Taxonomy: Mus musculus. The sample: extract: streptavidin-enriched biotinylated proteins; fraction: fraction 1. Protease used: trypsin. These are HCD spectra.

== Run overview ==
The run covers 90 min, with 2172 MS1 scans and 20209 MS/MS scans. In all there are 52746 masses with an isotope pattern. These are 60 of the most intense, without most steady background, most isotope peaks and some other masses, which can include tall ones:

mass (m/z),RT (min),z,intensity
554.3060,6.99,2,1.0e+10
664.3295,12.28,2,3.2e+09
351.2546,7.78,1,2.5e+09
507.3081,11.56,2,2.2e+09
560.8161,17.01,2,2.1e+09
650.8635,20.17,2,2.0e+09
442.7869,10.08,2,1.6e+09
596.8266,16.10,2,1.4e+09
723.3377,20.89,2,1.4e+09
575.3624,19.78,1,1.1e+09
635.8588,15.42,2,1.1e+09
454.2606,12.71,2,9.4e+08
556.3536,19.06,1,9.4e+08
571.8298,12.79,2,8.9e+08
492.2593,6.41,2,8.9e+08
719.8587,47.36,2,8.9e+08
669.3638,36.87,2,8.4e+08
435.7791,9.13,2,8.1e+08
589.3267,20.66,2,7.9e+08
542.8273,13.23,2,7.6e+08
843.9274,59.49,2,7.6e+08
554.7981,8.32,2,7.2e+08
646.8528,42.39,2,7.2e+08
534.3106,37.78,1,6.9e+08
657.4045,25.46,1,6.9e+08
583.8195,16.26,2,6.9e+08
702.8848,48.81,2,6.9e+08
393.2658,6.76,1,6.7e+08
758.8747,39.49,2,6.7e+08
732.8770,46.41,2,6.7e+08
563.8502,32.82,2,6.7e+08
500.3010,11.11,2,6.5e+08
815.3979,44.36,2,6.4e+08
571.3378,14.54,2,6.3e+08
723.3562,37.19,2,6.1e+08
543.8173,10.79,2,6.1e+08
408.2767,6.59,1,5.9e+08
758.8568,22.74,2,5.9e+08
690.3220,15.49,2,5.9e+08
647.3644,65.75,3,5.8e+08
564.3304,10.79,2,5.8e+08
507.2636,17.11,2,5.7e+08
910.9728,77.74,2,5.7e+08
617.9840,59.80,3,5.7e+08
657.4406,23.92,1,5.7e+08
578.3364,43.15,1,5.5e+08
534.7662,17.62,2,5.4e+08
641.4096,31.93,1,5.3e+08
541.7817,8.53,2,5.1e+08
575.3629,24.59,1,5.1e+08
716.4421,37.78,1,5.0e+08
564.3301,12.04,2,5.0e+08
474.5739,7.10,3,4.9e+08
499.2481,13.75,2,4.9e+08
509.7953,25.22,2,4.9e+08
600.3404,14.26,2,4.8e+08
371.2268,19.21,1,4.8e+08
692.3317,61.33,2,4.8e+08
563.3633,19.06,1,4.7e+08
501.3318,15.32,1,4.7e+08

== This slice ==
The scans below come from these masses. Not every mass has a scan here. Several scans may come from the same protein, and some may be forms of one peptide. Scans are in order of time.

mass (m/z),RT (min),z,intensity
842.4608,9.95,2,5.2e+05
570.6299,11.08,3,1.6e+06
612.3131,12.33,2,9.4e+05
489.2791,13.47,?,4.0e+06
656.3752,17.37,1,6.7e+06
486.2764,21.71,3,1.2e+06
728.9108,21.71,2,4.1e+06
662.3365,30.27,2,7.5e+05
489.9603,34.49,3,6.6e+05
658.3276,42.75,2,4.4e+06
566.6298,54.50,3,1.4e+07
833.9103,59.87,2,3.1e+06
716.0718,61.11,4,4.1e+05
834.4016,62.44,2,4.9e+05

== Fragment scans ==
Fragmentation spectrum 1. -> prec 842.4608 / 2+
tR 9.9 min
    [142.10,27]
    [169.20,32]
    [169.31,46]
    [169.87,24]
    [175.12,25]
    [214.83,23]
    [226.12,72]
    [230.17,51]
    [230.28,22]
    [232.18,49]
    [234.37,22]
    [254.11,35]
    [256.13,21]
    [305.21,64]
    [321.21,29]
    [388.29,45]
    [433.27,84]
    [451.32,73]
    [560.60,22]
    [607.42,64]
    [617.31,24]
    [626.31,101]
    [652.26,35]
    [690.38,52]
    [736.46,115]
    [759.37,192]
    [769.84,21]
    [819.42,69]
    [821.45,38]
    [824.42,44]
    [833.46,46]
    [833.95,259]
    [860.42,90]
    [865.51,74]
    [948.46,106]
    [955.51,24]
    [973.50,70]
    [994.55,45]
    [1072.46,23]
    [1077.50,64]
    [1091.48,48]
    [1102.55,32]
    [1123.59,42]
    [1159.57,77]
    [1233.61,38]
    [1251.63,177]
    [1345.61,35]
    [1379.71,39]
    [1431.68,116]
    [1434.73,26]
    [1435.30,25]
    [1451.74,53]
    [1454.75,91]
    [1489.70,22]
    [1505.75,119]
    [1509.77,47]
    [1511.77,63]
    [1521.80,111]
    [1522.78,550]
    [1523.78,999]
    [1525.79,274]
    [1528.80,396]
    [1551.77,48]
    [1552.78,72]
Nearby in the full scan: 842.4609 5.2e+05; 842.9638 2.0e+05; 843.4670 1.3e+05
Candidate: [TMTpro]-QQEEEERK[TMTpro] (99%)
Source protein: Spectrin beta chain, non-erythrocytic 1 (Sptbn1, Q62261)
Marked peaks: 833.95 = precursor-NH3++; 736.46 = y(3); 948.46 = b(5); 433.27 = b(1); 865.51 = y(4); 451.32 = y(1); 819.42 = b(4); 607.42 = y(2); 305.21 = tag ion; 1077.50 = b(6); 690.38 = b(3); 833.46 = precursor-H2O++; 994.55 = y(5); 1123.59 = y(6); 1233.61 = b(7); 617.31 = b(7)++

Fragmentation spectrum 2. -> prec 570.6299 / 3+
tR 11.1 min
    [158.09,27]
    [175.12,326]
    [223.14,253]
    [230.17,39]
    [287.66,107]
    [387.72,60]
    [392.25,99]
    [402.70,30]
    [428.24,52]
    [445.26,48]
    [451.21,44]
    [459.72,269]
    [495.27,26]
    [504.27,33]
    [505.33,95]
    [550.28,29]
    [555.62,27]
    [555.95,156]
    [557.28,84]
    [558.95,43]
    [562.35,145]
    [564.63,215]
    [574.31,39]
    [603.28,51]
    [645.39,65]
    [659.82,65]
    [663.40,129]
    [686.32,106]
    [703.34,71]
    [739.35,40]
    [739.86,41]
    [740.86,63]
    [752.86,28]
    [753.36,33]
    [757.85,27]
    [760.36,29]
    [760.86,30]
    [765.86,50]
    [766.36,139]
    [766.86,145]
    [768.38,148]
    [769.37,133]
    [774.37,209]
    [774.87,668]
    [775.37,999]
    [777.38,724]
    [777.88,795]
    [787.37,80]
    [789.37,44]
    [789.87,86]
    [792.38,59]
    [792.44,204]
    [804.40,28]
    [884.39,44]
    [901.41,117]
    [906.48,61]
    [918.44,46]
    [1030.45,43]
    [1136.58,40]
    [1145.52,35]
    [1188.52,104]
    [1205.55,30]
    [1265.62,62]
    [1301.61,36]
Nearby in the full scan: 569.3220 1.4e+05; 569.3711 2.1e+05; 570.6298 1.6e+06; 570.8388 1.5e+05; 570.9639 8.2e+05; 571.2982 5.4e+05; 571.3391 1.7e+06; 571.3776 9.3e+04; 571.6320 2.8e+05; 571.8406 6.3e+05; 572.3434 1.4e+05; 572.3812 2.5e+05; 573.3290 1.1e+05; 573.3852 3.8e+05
Candidate: [TMTpro]-SIGTENTEENRR (99%)
Source protein: Fructose-bisphosphate aldolase A (Aldoa, P05064)
Marked peaks: 175.12 = y(1); 459.72 = y(7)++; 223.14 = y(3)++; 564.63 = precursor-H2O+++; 792.44 = b(5); 768.38 = b(11)++; 562.35 = b(3); 663.40 = b(4); 901.41 = y(7)-NH3; 287.66 = y(4)++; 686.32 = y(5)-NH3; 1188.52 = y(10)-NH3; 392.25 = b(1); 505.33 = b(2); 557.28 = y(4)-NH3; 787.37 = y(6)-NH3; 659.82 = y(11)++; 645.39 = b(4)-H2O; 1265.62 = b(9); 906.48 = b(6); 428.24 = y(3)-NH3; 603.28 = y(10)++; 445.26 = y(3); 918.44 = y(7); 451.21 = y(7)-NH3++; 1030.45 = y(8)-NH3; 1136.58 = b(8); 574.31 = y(4); 1301.61 = y(11)-NH3; 1205.55 = y(10); 402.70 = y(6)++; 804.40 = y(6); 158.09 = y(1)-NH3

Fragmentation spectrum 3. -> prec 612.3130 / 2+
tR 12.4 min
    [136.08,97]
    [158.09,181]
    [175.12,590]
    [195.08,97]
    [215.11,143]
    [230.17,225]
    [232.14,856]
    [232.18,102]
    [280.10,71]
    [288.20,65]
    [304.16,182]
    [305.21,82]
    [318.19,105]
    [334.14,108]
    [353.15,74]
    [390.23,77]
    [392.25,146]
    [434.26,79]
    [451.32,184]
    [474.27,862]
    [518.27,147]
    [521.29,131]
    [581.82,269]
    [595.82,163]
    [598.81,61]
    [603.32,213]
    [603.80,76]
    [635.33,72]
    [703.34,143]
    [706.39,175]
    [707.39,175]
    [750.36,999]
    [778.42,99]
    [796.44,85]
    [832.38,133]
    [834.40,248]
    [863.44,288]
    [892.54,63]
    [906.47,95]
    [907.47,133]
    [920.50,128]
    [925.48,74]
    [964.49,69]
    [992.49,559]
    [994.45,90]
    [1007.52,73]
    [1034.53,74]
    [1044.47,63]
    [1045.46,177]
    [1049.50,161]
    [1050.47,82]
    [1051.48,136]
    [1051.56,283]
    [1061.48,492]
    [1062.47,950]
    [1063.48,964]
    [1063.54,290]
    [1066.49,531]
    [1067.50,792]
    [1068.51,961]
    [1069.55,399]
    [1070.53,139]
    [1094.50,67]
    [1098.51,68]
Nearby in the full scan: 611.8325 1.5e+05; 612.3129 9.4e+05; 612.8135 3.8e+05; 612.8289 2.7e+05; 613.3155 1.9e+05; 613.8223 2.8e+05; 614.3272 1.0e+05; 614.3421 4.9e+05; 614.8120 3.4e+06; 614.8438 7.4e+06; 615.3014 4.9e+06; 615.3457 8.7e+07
Candidate: [TMTpro]-SENDLEGR (99%)
Source protein: 1-phosphatidylinositol 4,5-bisphosphate phosphodiesterase (Plcb4, Q91UZ1)
Marked peaks: 750.36 = b(4); 474.27 = y(4); 232.14 = y(2); 175.12 = y(1); 992.49 = b(6); 863.44 = b(5); 158.09 = y(1)-NH3; 1049.50 = b(7); 392.25 = b(1); 215.11 = y(2)-NH3; 703.34 = y(6); 832.38 = y(7); 521.29 = b(2); 305.21 = tag ion; 603.80 = precursor-NH3++; 635.33 = b(3); 964.49 = a(6)

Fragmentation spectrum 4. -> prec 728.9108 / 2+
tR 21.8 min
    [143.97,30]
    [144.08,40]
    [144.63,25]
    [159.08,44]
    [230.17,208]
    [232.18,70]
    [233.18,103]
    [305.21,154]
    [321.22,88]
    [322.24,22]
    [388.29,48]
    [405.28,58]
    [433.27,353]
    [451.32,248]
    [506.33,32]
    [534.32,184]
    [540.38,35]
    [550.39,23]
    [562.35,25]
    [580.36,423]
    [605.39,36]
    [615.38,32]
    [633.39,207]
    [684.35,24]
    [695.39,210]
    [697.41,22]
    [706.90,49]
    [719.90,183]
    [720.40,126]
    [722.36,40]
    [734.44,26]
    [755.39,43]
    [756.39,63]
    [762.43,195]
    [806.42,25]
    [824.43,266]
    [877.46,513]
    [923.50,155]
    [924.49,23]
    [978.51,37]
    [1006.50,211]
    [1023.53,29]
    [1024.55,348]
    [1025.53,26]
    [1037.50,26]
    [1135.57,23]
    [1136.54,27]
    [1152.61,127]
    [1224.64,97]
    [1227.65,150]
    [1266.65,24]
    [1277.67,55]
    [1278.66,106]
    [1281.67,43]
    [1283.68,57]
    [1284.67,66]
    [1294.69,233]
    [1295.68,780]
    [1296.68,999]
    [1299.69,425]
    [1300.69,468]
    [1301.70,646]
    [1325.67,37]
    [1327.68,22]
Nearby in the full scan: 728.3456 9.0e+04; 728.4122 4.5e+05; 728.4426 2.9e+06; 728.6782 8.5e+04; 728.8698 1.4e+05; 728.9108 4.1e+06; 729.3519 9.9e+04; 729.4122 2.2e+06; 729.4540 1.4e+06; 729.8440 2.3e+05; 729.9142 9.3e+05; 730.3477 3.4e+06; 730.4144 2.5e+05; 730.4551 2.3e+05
Candidate: [TMTpro]-QTVEDEK[TMTpro] (99%)
Source protein: Heat shock-related 70 kDa protein 2 (Hspa2, P17156)
Marked peaks: 877.46 = b(5); 580.36 = y(2); 433.27 = b(1); 1024.55 = y(6); 824.43 = y(4); 451.32 = y(1); 1006.50 = b(6); 695.39 = y(3); 633.39 = b(3); 762.43 = b(4); 534.32 = b(2); 719.90 = precursor-H2O++; 923.50 = y(5); 305.21 = tag ion; 720.40 = precursor-NH3++; 405.28 = a(1); 978.51 = a(6); 605.39 = a(3); 615.38 = b(3)-H2O; 506.33 = a(2); 734.44 = a(4); 806.42 = y(4)-H2O; 562.35 = y(2)-H2O

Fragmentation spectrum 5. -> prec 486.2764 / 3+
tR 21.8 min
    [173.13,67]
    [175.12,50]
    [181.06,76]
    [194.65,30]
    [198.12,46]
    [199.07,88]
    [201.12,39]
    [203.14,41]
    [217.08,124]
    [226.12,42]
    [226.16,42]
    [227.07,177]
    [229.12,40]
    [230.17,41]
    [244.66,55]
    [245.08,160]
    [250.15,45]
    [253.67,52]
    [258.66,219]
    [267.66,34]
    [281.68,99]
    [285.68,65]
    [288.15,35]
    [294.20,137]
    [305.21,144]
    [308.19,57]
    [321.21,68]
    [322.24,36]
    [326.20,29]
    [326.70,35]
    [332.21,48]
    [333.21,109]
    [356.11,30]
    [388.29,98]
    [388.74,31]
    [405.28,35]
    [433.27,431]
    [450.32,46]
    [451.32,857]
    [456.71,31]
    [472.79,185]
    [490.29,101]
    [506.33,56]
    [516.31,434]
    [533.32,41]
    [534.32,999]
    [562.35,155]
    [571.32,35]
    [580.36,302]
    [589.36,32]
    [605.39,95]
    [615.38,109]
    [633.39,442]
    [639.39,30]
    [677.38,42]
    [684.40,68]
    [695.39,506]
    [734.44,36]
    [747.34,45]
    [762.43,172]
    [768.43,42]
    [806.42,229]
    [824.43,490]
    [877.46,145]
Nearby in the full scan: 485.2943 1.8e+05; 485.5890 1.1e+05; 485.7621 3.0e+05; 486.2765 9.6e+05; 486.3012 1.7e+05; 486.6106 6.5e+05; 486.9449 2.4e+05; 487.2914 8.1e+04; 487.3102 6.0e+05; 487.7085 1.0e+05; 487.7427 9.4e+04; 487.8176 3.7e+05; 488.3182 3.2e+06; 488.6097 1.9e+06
The same neutral mass as scan 4, at another charge and at about the same time. Shared peaks include that scan's b(2), b(3), b(4), b(5), y(1), y(2), y(3) and y(4).
Candidate: [TMTpro]-QTVEDEK[TMTpro] (99%)
Source protein: Heat shock-related 70 kDa protein 2 (Hspa2, P17156)
Marked peaks: 534.32 = b(2); 451.32 = y(1); 695.39 = y(3); 824.43 = y(4); 633.39 = b(3); 516.31 = b(2)-H2O; 433.27 = b(1); 580.36 = y(2); 806.42 = y(4)-H2O; 227.07 = int(ED-H2O); 762.43 = b(4); 245.08 = int(ED); 562.35 = y(2)-H2O; 877.46 = b(5); 305.21 = tag ion; 217.08 = int(ED-CO); 615.38 = b(3)-H2O; 281.68 = y(2)-H2O++; 605.39 = a(3); 173.13 = int(TV-CO); 506.33 = a(2); 226.16 = y(1)++; 677.38 = y(3)-H2O; 229.12 = int(VE); 201.12 = int(TV); 734.44 = a(4); 405.28 = a(1)

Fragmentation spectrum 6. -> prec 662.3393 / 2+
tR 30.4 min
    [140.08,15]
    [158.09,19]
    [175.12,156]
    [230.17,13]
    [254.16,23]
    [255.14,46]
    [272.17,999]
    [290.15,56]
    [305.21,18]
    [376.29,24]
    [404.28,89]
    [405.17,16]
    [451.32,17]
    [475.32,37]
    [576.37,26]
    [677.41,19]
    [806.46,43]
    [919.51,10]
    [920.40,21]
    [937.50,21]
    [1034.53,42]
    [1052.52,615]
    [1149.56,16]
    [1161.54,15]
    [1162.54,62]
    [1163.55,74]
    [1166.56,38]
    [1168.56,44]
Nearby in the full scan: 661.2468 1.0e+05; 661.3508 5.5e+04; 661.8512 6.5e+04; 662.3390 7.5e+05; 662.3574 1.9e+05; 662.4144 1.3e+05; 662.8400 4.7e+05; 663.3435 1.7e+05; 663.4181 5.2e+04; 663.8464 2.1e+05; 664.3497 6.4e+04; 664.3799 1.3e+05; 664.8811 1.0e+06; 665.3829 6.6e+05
Candidate: [TMTpro]-VSLAEDDDR (99%)
Source protein: Seizure protein 6 (Sez6, Q7TSK2)
Marked peaks: 175.12 = y(1); 404.28 = b(1); 290.15 = y(2); 1034.53 = b(7); 376.29 = a(1); 920.40 = y(8); 158.09 = y(1)-NH3; 305.21 = tag ion; 405.17 = y(3); 1149.56 = b(8); 919.51 = b(6)
Further peaks fit a co-eluting peptide: [TMTpro]-VATTEMDPR/2 at m/z 662.35, with 272.17 = y(2); 475.32 = b(2); 576.37 = b(3); 677.41 = b(4); 806.46 = b(5); 937.50 = b(6); 1052.52 = b(7)

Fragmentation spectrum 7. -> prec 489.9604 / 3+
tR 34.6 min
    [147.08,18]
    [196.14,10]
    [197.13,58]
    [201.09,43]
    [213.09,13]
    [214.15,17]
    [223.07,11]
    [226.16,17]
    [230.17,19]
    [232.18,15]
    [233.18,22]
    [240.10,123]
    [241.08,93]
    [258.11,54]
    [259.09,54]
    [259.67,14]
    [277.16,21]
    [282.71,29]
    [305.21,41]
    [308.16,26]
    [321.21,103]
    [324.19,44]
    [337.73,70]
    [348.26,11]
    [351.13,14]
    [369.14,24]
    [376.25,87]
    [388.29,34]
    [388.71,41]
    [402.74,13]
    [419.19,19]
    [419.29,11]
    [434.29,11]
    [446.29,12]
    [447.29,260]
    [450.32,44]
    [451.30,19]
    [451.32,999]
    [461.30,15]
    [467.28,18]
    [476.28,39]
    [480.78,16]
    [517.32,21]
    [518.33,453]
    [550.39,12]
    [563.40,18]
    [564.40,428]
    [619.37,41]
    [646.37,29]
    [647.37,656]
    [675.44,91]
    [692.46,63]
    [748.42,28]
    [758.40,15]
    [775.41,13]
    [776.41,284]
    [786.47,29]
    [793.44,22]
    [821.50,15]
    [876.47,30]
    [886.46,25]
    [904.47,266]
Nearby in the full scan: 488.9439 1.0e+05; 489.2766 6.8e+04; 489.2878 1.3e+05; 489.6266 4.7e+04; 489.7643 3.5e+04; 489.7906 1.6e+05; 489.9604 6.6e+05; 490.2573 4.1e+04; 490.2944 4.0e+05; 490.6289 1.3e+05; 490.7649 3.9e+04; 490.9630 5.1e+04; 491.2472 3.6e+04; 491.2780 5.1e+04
Candidate: [TMTpro]-AAAEEQIK[TMTpro] (99%)
Source protein: Importin-9 (Ipo9, Q91YE6)
Marked peaks: 451.32 = y(1); 647.37 = b(4); 518.33 = b(3); 564.40 = y(2); 776.41 = b(5); 904.47 = b(6); 447.29 = b(2); 240.10 = int(EQ-H2O); 241.08 = int(EE-H2O); 675.44 = y(3)-NH3; 376.25 = b(1); 692.46 = y(3); 259.09 = int(EE); 258.11 = int(EQ); 201.09 = int(AE); 619.37 = a(4); 305.21 = tag ion; 876.47 = a(6); 282.71 = y(2)++; 748.42 = a(5); 886.46 = b(6)-H2O; 226.16 = y(1)++; 758.40 = b(5)-H2O; 821.50 = y(4); 402.74 = y(4)-NH3++; 434.29 = y(1)-NH3; 348.26 = a(1); 419.29 = a(2)

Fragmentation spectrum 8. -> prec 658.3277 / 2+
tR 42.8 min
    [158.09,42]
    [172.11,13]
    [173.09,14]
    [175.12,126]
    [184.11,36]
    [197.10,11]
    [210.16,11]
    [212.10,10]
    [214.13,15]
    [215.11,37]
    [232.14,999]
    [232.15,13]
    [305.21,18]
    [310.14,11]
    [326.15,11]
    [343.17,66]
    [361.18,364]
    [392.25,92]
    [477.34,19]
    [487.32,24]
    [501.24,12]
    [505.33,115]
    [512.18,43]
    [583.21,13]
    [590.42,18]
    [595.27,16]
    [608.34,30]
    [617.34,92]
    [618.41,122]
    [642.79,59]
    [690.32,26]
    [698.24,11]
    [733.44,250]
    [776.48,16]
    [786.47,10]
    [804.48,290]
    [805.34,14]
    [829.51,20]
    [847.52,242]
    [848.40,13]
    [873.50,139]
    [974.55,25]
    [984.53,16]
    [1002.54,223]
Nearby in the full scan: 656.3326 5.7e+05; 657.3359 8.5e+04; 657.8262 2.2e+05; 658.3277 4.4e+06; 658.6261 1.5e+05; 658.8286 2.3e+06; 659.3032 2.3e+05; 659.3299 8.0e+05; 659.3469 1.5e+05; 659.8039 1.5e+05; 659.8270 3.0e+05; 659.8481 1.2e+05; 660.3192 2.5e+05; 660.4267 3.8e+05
Candidate: [TMTpro]-SLLDAC[Trioxidation]EGR (90%)
Source protein: Spectrin beta chain, non-erythrocytic 1 (Sptbn1, Q62261)
Marked peaks: 232.14 = y(2); 361.18 = y(3); 804.48 = b(5); 733.44 = b(4); 175.12 = y(1); 618.41 = b(3); 505.33 = b(2); 392.25 = b(1); 343.17 = y(3)-H2O; 512.18 = y(4); 158.09 = y(1)-NH3; 215.11 = y(2)-NH3; 487.32 = b(2)-H2O; 477.34 = a(2); 305.21 = tag ion; 590.42 = a(3); 776.48 = a(5); 214.13 = y(2)-H2O; 583.21 = y(5); 698.24 = y(6); 786.47 = b(5)-H2O

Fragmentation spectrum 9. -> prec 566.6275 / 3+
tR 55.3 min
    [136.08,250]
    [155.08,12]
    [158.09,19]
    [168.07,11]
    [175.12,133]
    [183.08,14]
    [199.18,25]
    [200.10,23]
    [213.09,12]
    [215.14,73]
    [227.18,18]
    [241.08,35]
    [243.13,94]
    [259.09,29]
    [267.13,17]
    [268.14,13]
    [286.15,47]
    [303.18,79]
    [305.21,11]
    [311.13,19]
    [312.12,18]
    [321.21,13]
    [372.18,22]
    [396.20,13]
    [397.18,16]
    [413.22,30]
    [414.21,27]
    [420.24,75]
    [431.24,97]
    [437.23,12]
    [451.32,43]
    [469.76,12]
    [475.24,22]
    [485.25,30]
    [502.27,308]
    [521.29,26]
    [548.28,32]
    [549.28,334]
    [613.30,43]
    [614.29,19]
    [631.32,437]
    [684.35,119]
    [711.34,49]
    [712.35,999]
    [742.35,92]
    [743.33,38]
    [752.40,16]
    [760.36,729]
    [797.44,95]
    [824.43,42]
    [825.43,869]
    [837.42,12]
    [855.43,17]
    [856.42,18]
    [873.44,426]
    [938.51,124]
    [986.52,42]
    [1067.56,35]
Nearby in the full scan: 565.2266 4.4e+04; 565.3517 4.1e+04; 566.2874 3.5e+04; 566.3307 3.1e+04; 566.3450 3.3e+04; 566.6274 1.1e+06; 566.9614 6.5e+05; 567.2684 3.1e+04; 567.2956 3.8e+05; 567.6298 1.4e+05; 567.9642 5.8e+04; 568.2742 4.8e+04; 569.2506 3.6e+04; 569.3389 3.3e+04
Candidate: [TMTpro]-DEYLLEEAQQR (99%)
Source protein: Protein Shroom2 (Shroom2, A2ALU4)
Marked peaks: 712.35 = b(3); 825.43 = b(4); 760.36 = y(6); 631.32 = y(5); 873.44 = y(7); 549.28 = b(2); 502.27 = y(4); 136.08 = imm. Y; 175.12 = y(1); 938.51 = b(5); 684.35 = a(3); 431.24 = y(3); 797.44 = a(4); 243.13 = int(LE); 742.35 = y(6)-H2O; 303.18 = y(2); 420.24 = b(1); 215.14 = int(LE-CO); 286.15 = y(2)-NH3; 613.30 = y(5)-H2O; 986.52 = y(8); 743.33 = y(6)-NH3; 1067.56 = b(6); 241.08 = int(EE-H2O); 485.25 = y(4)-NH3; 259.09 = int(EE); 414.21 = y(3)-NH3; 521.29 = a(2); 199.18 = int(LL-CO); 200.10 = int(AQ); 372.18 = int(LEE); 614.29 = y(5)-NH3; 158.09 = y(1)-NH3; 856.42 = y(7)-NH3; 227.18 = int(LL); 855.43 = y(7)-H2O; 437.23 = y(7)++; 305.21 = tag ion

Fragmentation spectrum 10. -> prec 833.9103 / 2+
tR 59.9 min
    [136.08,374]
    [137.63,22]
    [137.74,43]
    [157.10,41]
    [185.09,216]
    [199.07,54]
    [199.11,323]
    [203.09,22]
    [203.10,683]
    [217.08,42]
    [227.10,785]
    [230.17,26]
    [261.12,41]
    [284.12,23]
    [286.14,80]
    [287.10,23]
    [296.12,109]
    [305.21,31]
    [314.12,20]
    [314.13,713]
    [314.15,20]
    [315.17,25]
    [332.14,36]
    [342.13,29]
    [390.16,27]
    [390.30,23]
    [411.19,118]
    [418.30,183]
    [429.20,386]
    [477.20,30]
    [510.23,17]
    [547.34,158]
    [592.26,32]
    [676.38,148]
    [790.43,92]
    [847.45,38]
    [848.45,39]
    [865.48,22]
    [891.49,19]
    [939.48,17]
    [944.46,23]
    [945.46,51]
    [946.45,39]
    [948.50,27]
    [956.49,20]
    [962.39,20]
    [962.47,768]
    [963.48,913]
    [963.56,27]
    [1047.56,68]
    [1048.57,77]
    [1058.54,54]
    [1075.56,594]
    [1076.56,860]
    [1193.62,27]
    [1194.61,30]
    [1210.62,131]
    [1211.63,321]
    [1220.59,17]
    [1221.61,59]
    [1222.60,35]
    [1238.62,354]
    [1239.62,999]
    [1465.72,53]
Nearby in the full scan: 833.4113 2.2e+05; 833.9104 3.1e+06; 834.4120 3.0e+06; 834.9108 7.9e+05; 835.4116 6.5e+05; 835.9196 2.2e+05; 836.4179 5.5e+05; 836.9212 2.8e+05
Candidate: [TMTpro]-LEENGDLYPESP (99%)
Source protein: WD repeat-containing protein 41 (Wdr41, Q3UDP0)
Marked peaks: 963.48 = b(6) 13C; 227.10 = int(PE); 962.47 = b(6); 314.13 = y(3)-H2O; 203.10 = y(2); 1075.56 = b(7); 429.20 = y(4); 136.08 = imm. Y; 1238.62 = b(8); 199.11 = int(PE-CO); 185.09 = y(2)-H2O; 418.30 = b(1); 547.34 = b(2); 676.38 = b(3); 1210.62 = a(8); 411.19 = y(4)-H2O; 790.43 = b(4); 286.14 = int(GDL); 1048.57 = a(7) 13C; 1047.56 = a(7); 1058.54 = b(7)-NH3; 199.07 = int(ES-H2O); 217.08 = int(ES); 261.12 = int(YP); 848.45 = b(5) 13C; 847.45 = b(5); 332.14 = y(3); 592.26 = y(5); 305.21 = tag ion; 477.20 = int(YPES); 390.16 = int(YPE); 287.10 = int(NGD); 944.46 = b(6)-H2O; 390.30 = a(1)

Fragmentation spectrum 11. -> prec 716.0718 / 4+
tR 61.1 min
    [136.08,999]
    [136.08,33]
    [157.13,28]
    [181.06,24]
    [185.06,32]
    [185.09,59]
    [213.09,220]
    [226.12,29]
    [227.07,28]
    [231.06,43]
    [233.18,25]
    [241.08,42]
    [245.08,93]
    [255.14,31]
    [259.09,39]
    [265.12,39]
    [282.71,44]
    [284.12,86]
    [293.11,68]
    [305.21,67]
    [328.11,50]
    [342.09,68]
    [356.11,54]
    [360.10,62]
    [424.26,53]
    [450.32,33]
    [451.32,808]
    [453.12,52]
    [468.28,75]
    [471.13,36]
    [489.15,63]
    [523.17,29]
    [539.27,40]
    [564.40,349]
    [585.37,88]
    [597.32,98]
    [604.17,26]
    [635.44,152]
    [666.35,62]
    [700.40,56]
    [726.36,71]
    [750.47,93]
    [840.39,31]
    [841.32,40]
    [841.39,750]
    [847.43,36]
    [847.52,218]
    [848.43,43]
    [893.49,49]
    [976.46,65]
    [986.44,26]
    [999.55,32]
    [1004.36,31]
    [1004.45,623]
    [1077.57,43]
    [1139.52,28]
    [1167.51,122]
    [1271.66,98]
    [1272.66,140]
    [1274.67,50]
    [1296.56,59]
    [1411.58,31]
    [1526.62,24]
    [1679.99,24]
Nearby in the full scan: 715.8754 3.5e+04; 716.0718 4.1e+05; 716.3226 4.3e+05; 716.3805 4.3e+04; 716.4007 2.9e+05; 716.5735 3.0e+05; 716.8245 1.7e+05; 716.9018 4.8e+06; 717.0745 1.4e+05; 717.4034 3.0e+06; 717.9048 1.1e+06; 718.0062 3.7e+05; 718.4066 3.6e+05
Candidate: [TMTpro]-YEEDYYEDDEEDDPDALK[TMTpro] (99%)
Source protein: Importin-9 (Ipo9, Q91YE6)
Marked peaks: 136.08 = imm. Y; 451.32 = y(1); 841.39 = b(4); 1004.45 = b(5); 564.40 = y(2); 213.09 = int(DP); 847.52 = y(5); 635.44 = y(3); 1167.51 = b(6); 597.32 = b(2); 245.08 = int(ED); 750.47 = y(4); 284.12 = int(PDA); 468.28 = b(1); 726.36 = b(3); 342.09 = int(EDD-H2O); 293.11 = int(YE); 305.21 = tag ion; 976.46 = a(5); 489.15 = int(EDDE); 360.10 = int(EDD); 1296.56 = b(7); 185.09 = int(DP-CO); 424.26 = y(5)++; 328.11 = int(DDP); 282.71 = y(2)++; 1077.57 = y(7); 231.06 = int(DD); 241.08 = int(EE-H2O); 259.09 = int(EE); 265.12 = int(YE-CO); 1411.58 = b(8); 523.17 = int(YEDD); 227.07 = int(ED-H2O); 1139.52 = a(6); 986.44 = b(5)-H2O; 1526.62 = b(9)

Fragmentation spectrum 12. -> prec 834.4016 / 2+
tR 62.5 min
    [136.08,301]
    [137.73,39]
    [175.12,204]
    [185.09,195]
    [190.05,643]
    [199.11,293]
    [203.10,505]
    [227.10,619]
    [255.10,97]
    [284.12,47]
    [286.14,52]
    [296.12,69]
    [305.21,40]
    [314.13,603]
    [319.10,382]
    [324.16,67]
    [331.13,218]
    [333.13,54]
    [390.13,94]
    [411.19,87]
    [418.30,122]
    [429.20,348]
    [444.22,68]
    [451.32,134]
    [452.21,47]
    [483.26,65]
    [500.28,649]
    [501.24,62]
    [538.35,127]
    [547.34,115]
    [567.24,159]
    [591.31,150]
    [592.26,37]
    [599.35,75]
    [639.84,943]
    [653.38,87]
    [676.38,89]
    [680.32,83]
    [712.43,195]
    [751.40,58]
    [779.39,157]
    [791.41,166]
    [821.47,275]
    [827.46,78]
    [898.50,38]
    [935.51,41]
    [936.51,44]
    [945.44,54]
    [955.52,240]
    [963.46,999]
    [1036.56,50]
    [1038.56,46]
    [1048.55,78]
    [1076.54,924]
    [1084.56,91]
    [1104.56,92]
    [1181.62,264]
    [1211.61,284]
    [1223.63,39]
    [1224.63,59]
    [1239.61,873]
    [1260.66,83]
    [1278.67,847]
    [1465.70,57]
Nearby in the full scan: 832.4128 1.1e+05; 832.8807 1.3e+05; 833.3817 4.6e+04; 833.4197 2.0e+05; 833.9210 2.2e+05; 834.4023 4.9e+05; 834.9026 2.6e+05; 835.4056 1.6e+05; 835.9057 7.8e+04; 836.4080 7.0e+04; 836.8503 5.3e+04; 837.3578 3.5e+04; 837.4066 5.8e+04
Relative to scan 10, the neutral mass is about 0.98 Da heavier. Shared peaks include that scan's b(1), b(2), b(3), y(2), y(4) and y(5). Shifted by that mass: that scan's b(4) to 791.41, b(6) to 963.46, b(7) to 1076.54, b(8) to 1239.61.
Candidate: [TMTpro]-LEEN[Deamidated]GDLYPESP (99%)
Source protein: WD repeat-containing protein 41 (Wdr41, Q3UDP0)
Marked peaks: 963.46 = b(6); 1076.54 = b(7); 1239.61 = b(8); 314.13 = y(3)-H2O; 203.10 = y(2); 429.20 = y(4); 136.08 = imm. Y; 1211.61 = a(8); 185.09 = y(2)-H2O; 791.41 = b(4); 418.30 = b(1); 547.34 = b(2); 676.38 = b(3); 411.19 = y(4)-H2O; 1048.55 = a(7); 1465.70 = b(10); 945.44 = b(6)-H2O; 286.14 = int(GDL); 305.21 = tag ion; 592.26 = y(5)

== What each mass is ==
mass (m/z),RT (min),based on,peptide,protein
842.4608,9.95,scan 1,[TMTpro]-QQEEEERK[TMTpro],Sptbn1
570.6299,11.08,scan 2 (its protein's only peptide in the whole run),[TMTpro]-SIGTENTEENRR,Aldoa (rests on one peptide)
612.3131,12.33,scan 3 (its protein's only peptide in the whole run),[TMTpro]-SENDLEGR,Plcb4 (rests on one peptide)
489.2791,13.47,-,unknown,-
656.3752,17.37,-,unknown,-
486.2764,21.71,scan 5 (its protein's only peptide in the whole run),[TMTpro]-QTVEDEK[TMTpro],Hspa2 (rests on one peptide)
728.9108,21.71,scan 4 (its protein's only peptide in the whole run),[TMTpro]-QTVEDEK[TMTpro],Hspa2 (rests on one peptide)
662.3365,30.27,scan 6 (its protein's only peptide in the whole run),[TMTpro]-VSLAEDDDR,Sez6 (rests on one peptide)
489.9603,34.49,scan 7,[TMTpro]-AAAEEQIK[TMTpro],Ipo9
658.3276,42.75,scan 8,[TMTpro]-SLLDAC[Trioxidation]EGR,Sptbn1
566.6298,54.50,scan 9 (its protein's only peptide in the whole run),[TMTpro]-DEYLLEEAQQR,Shroom2 (rests on one peptide)
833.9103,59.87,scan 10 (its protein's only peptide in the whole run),[TMTpro]-LEENGDLYPESP,Wdr41 (rests on one peptide)
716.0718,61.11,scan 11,[TMTpro]-YEEDYYEDDEEDDPDALK[TMTpro],Ipo9
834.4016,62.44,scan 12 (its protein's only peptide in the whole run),[TMTpro]-LEEN[Deamidated]GDLYPESP,Wdr41 (rests on one peptide)

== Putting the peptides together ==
- Scans 1 and 8: 2 peptides of Spectrin beta chain, non-erythrocytic 1 (Sptbn1, Q62261). These scans cover residues 1895-1903 and 2090-2097 of its 2363 residues.
- Scans 7 and 11: 2 peptides of Importin-9 (Ipo9, Q91YE6). These scans cover residues 41-48 and 979-996 of its 1041 residues.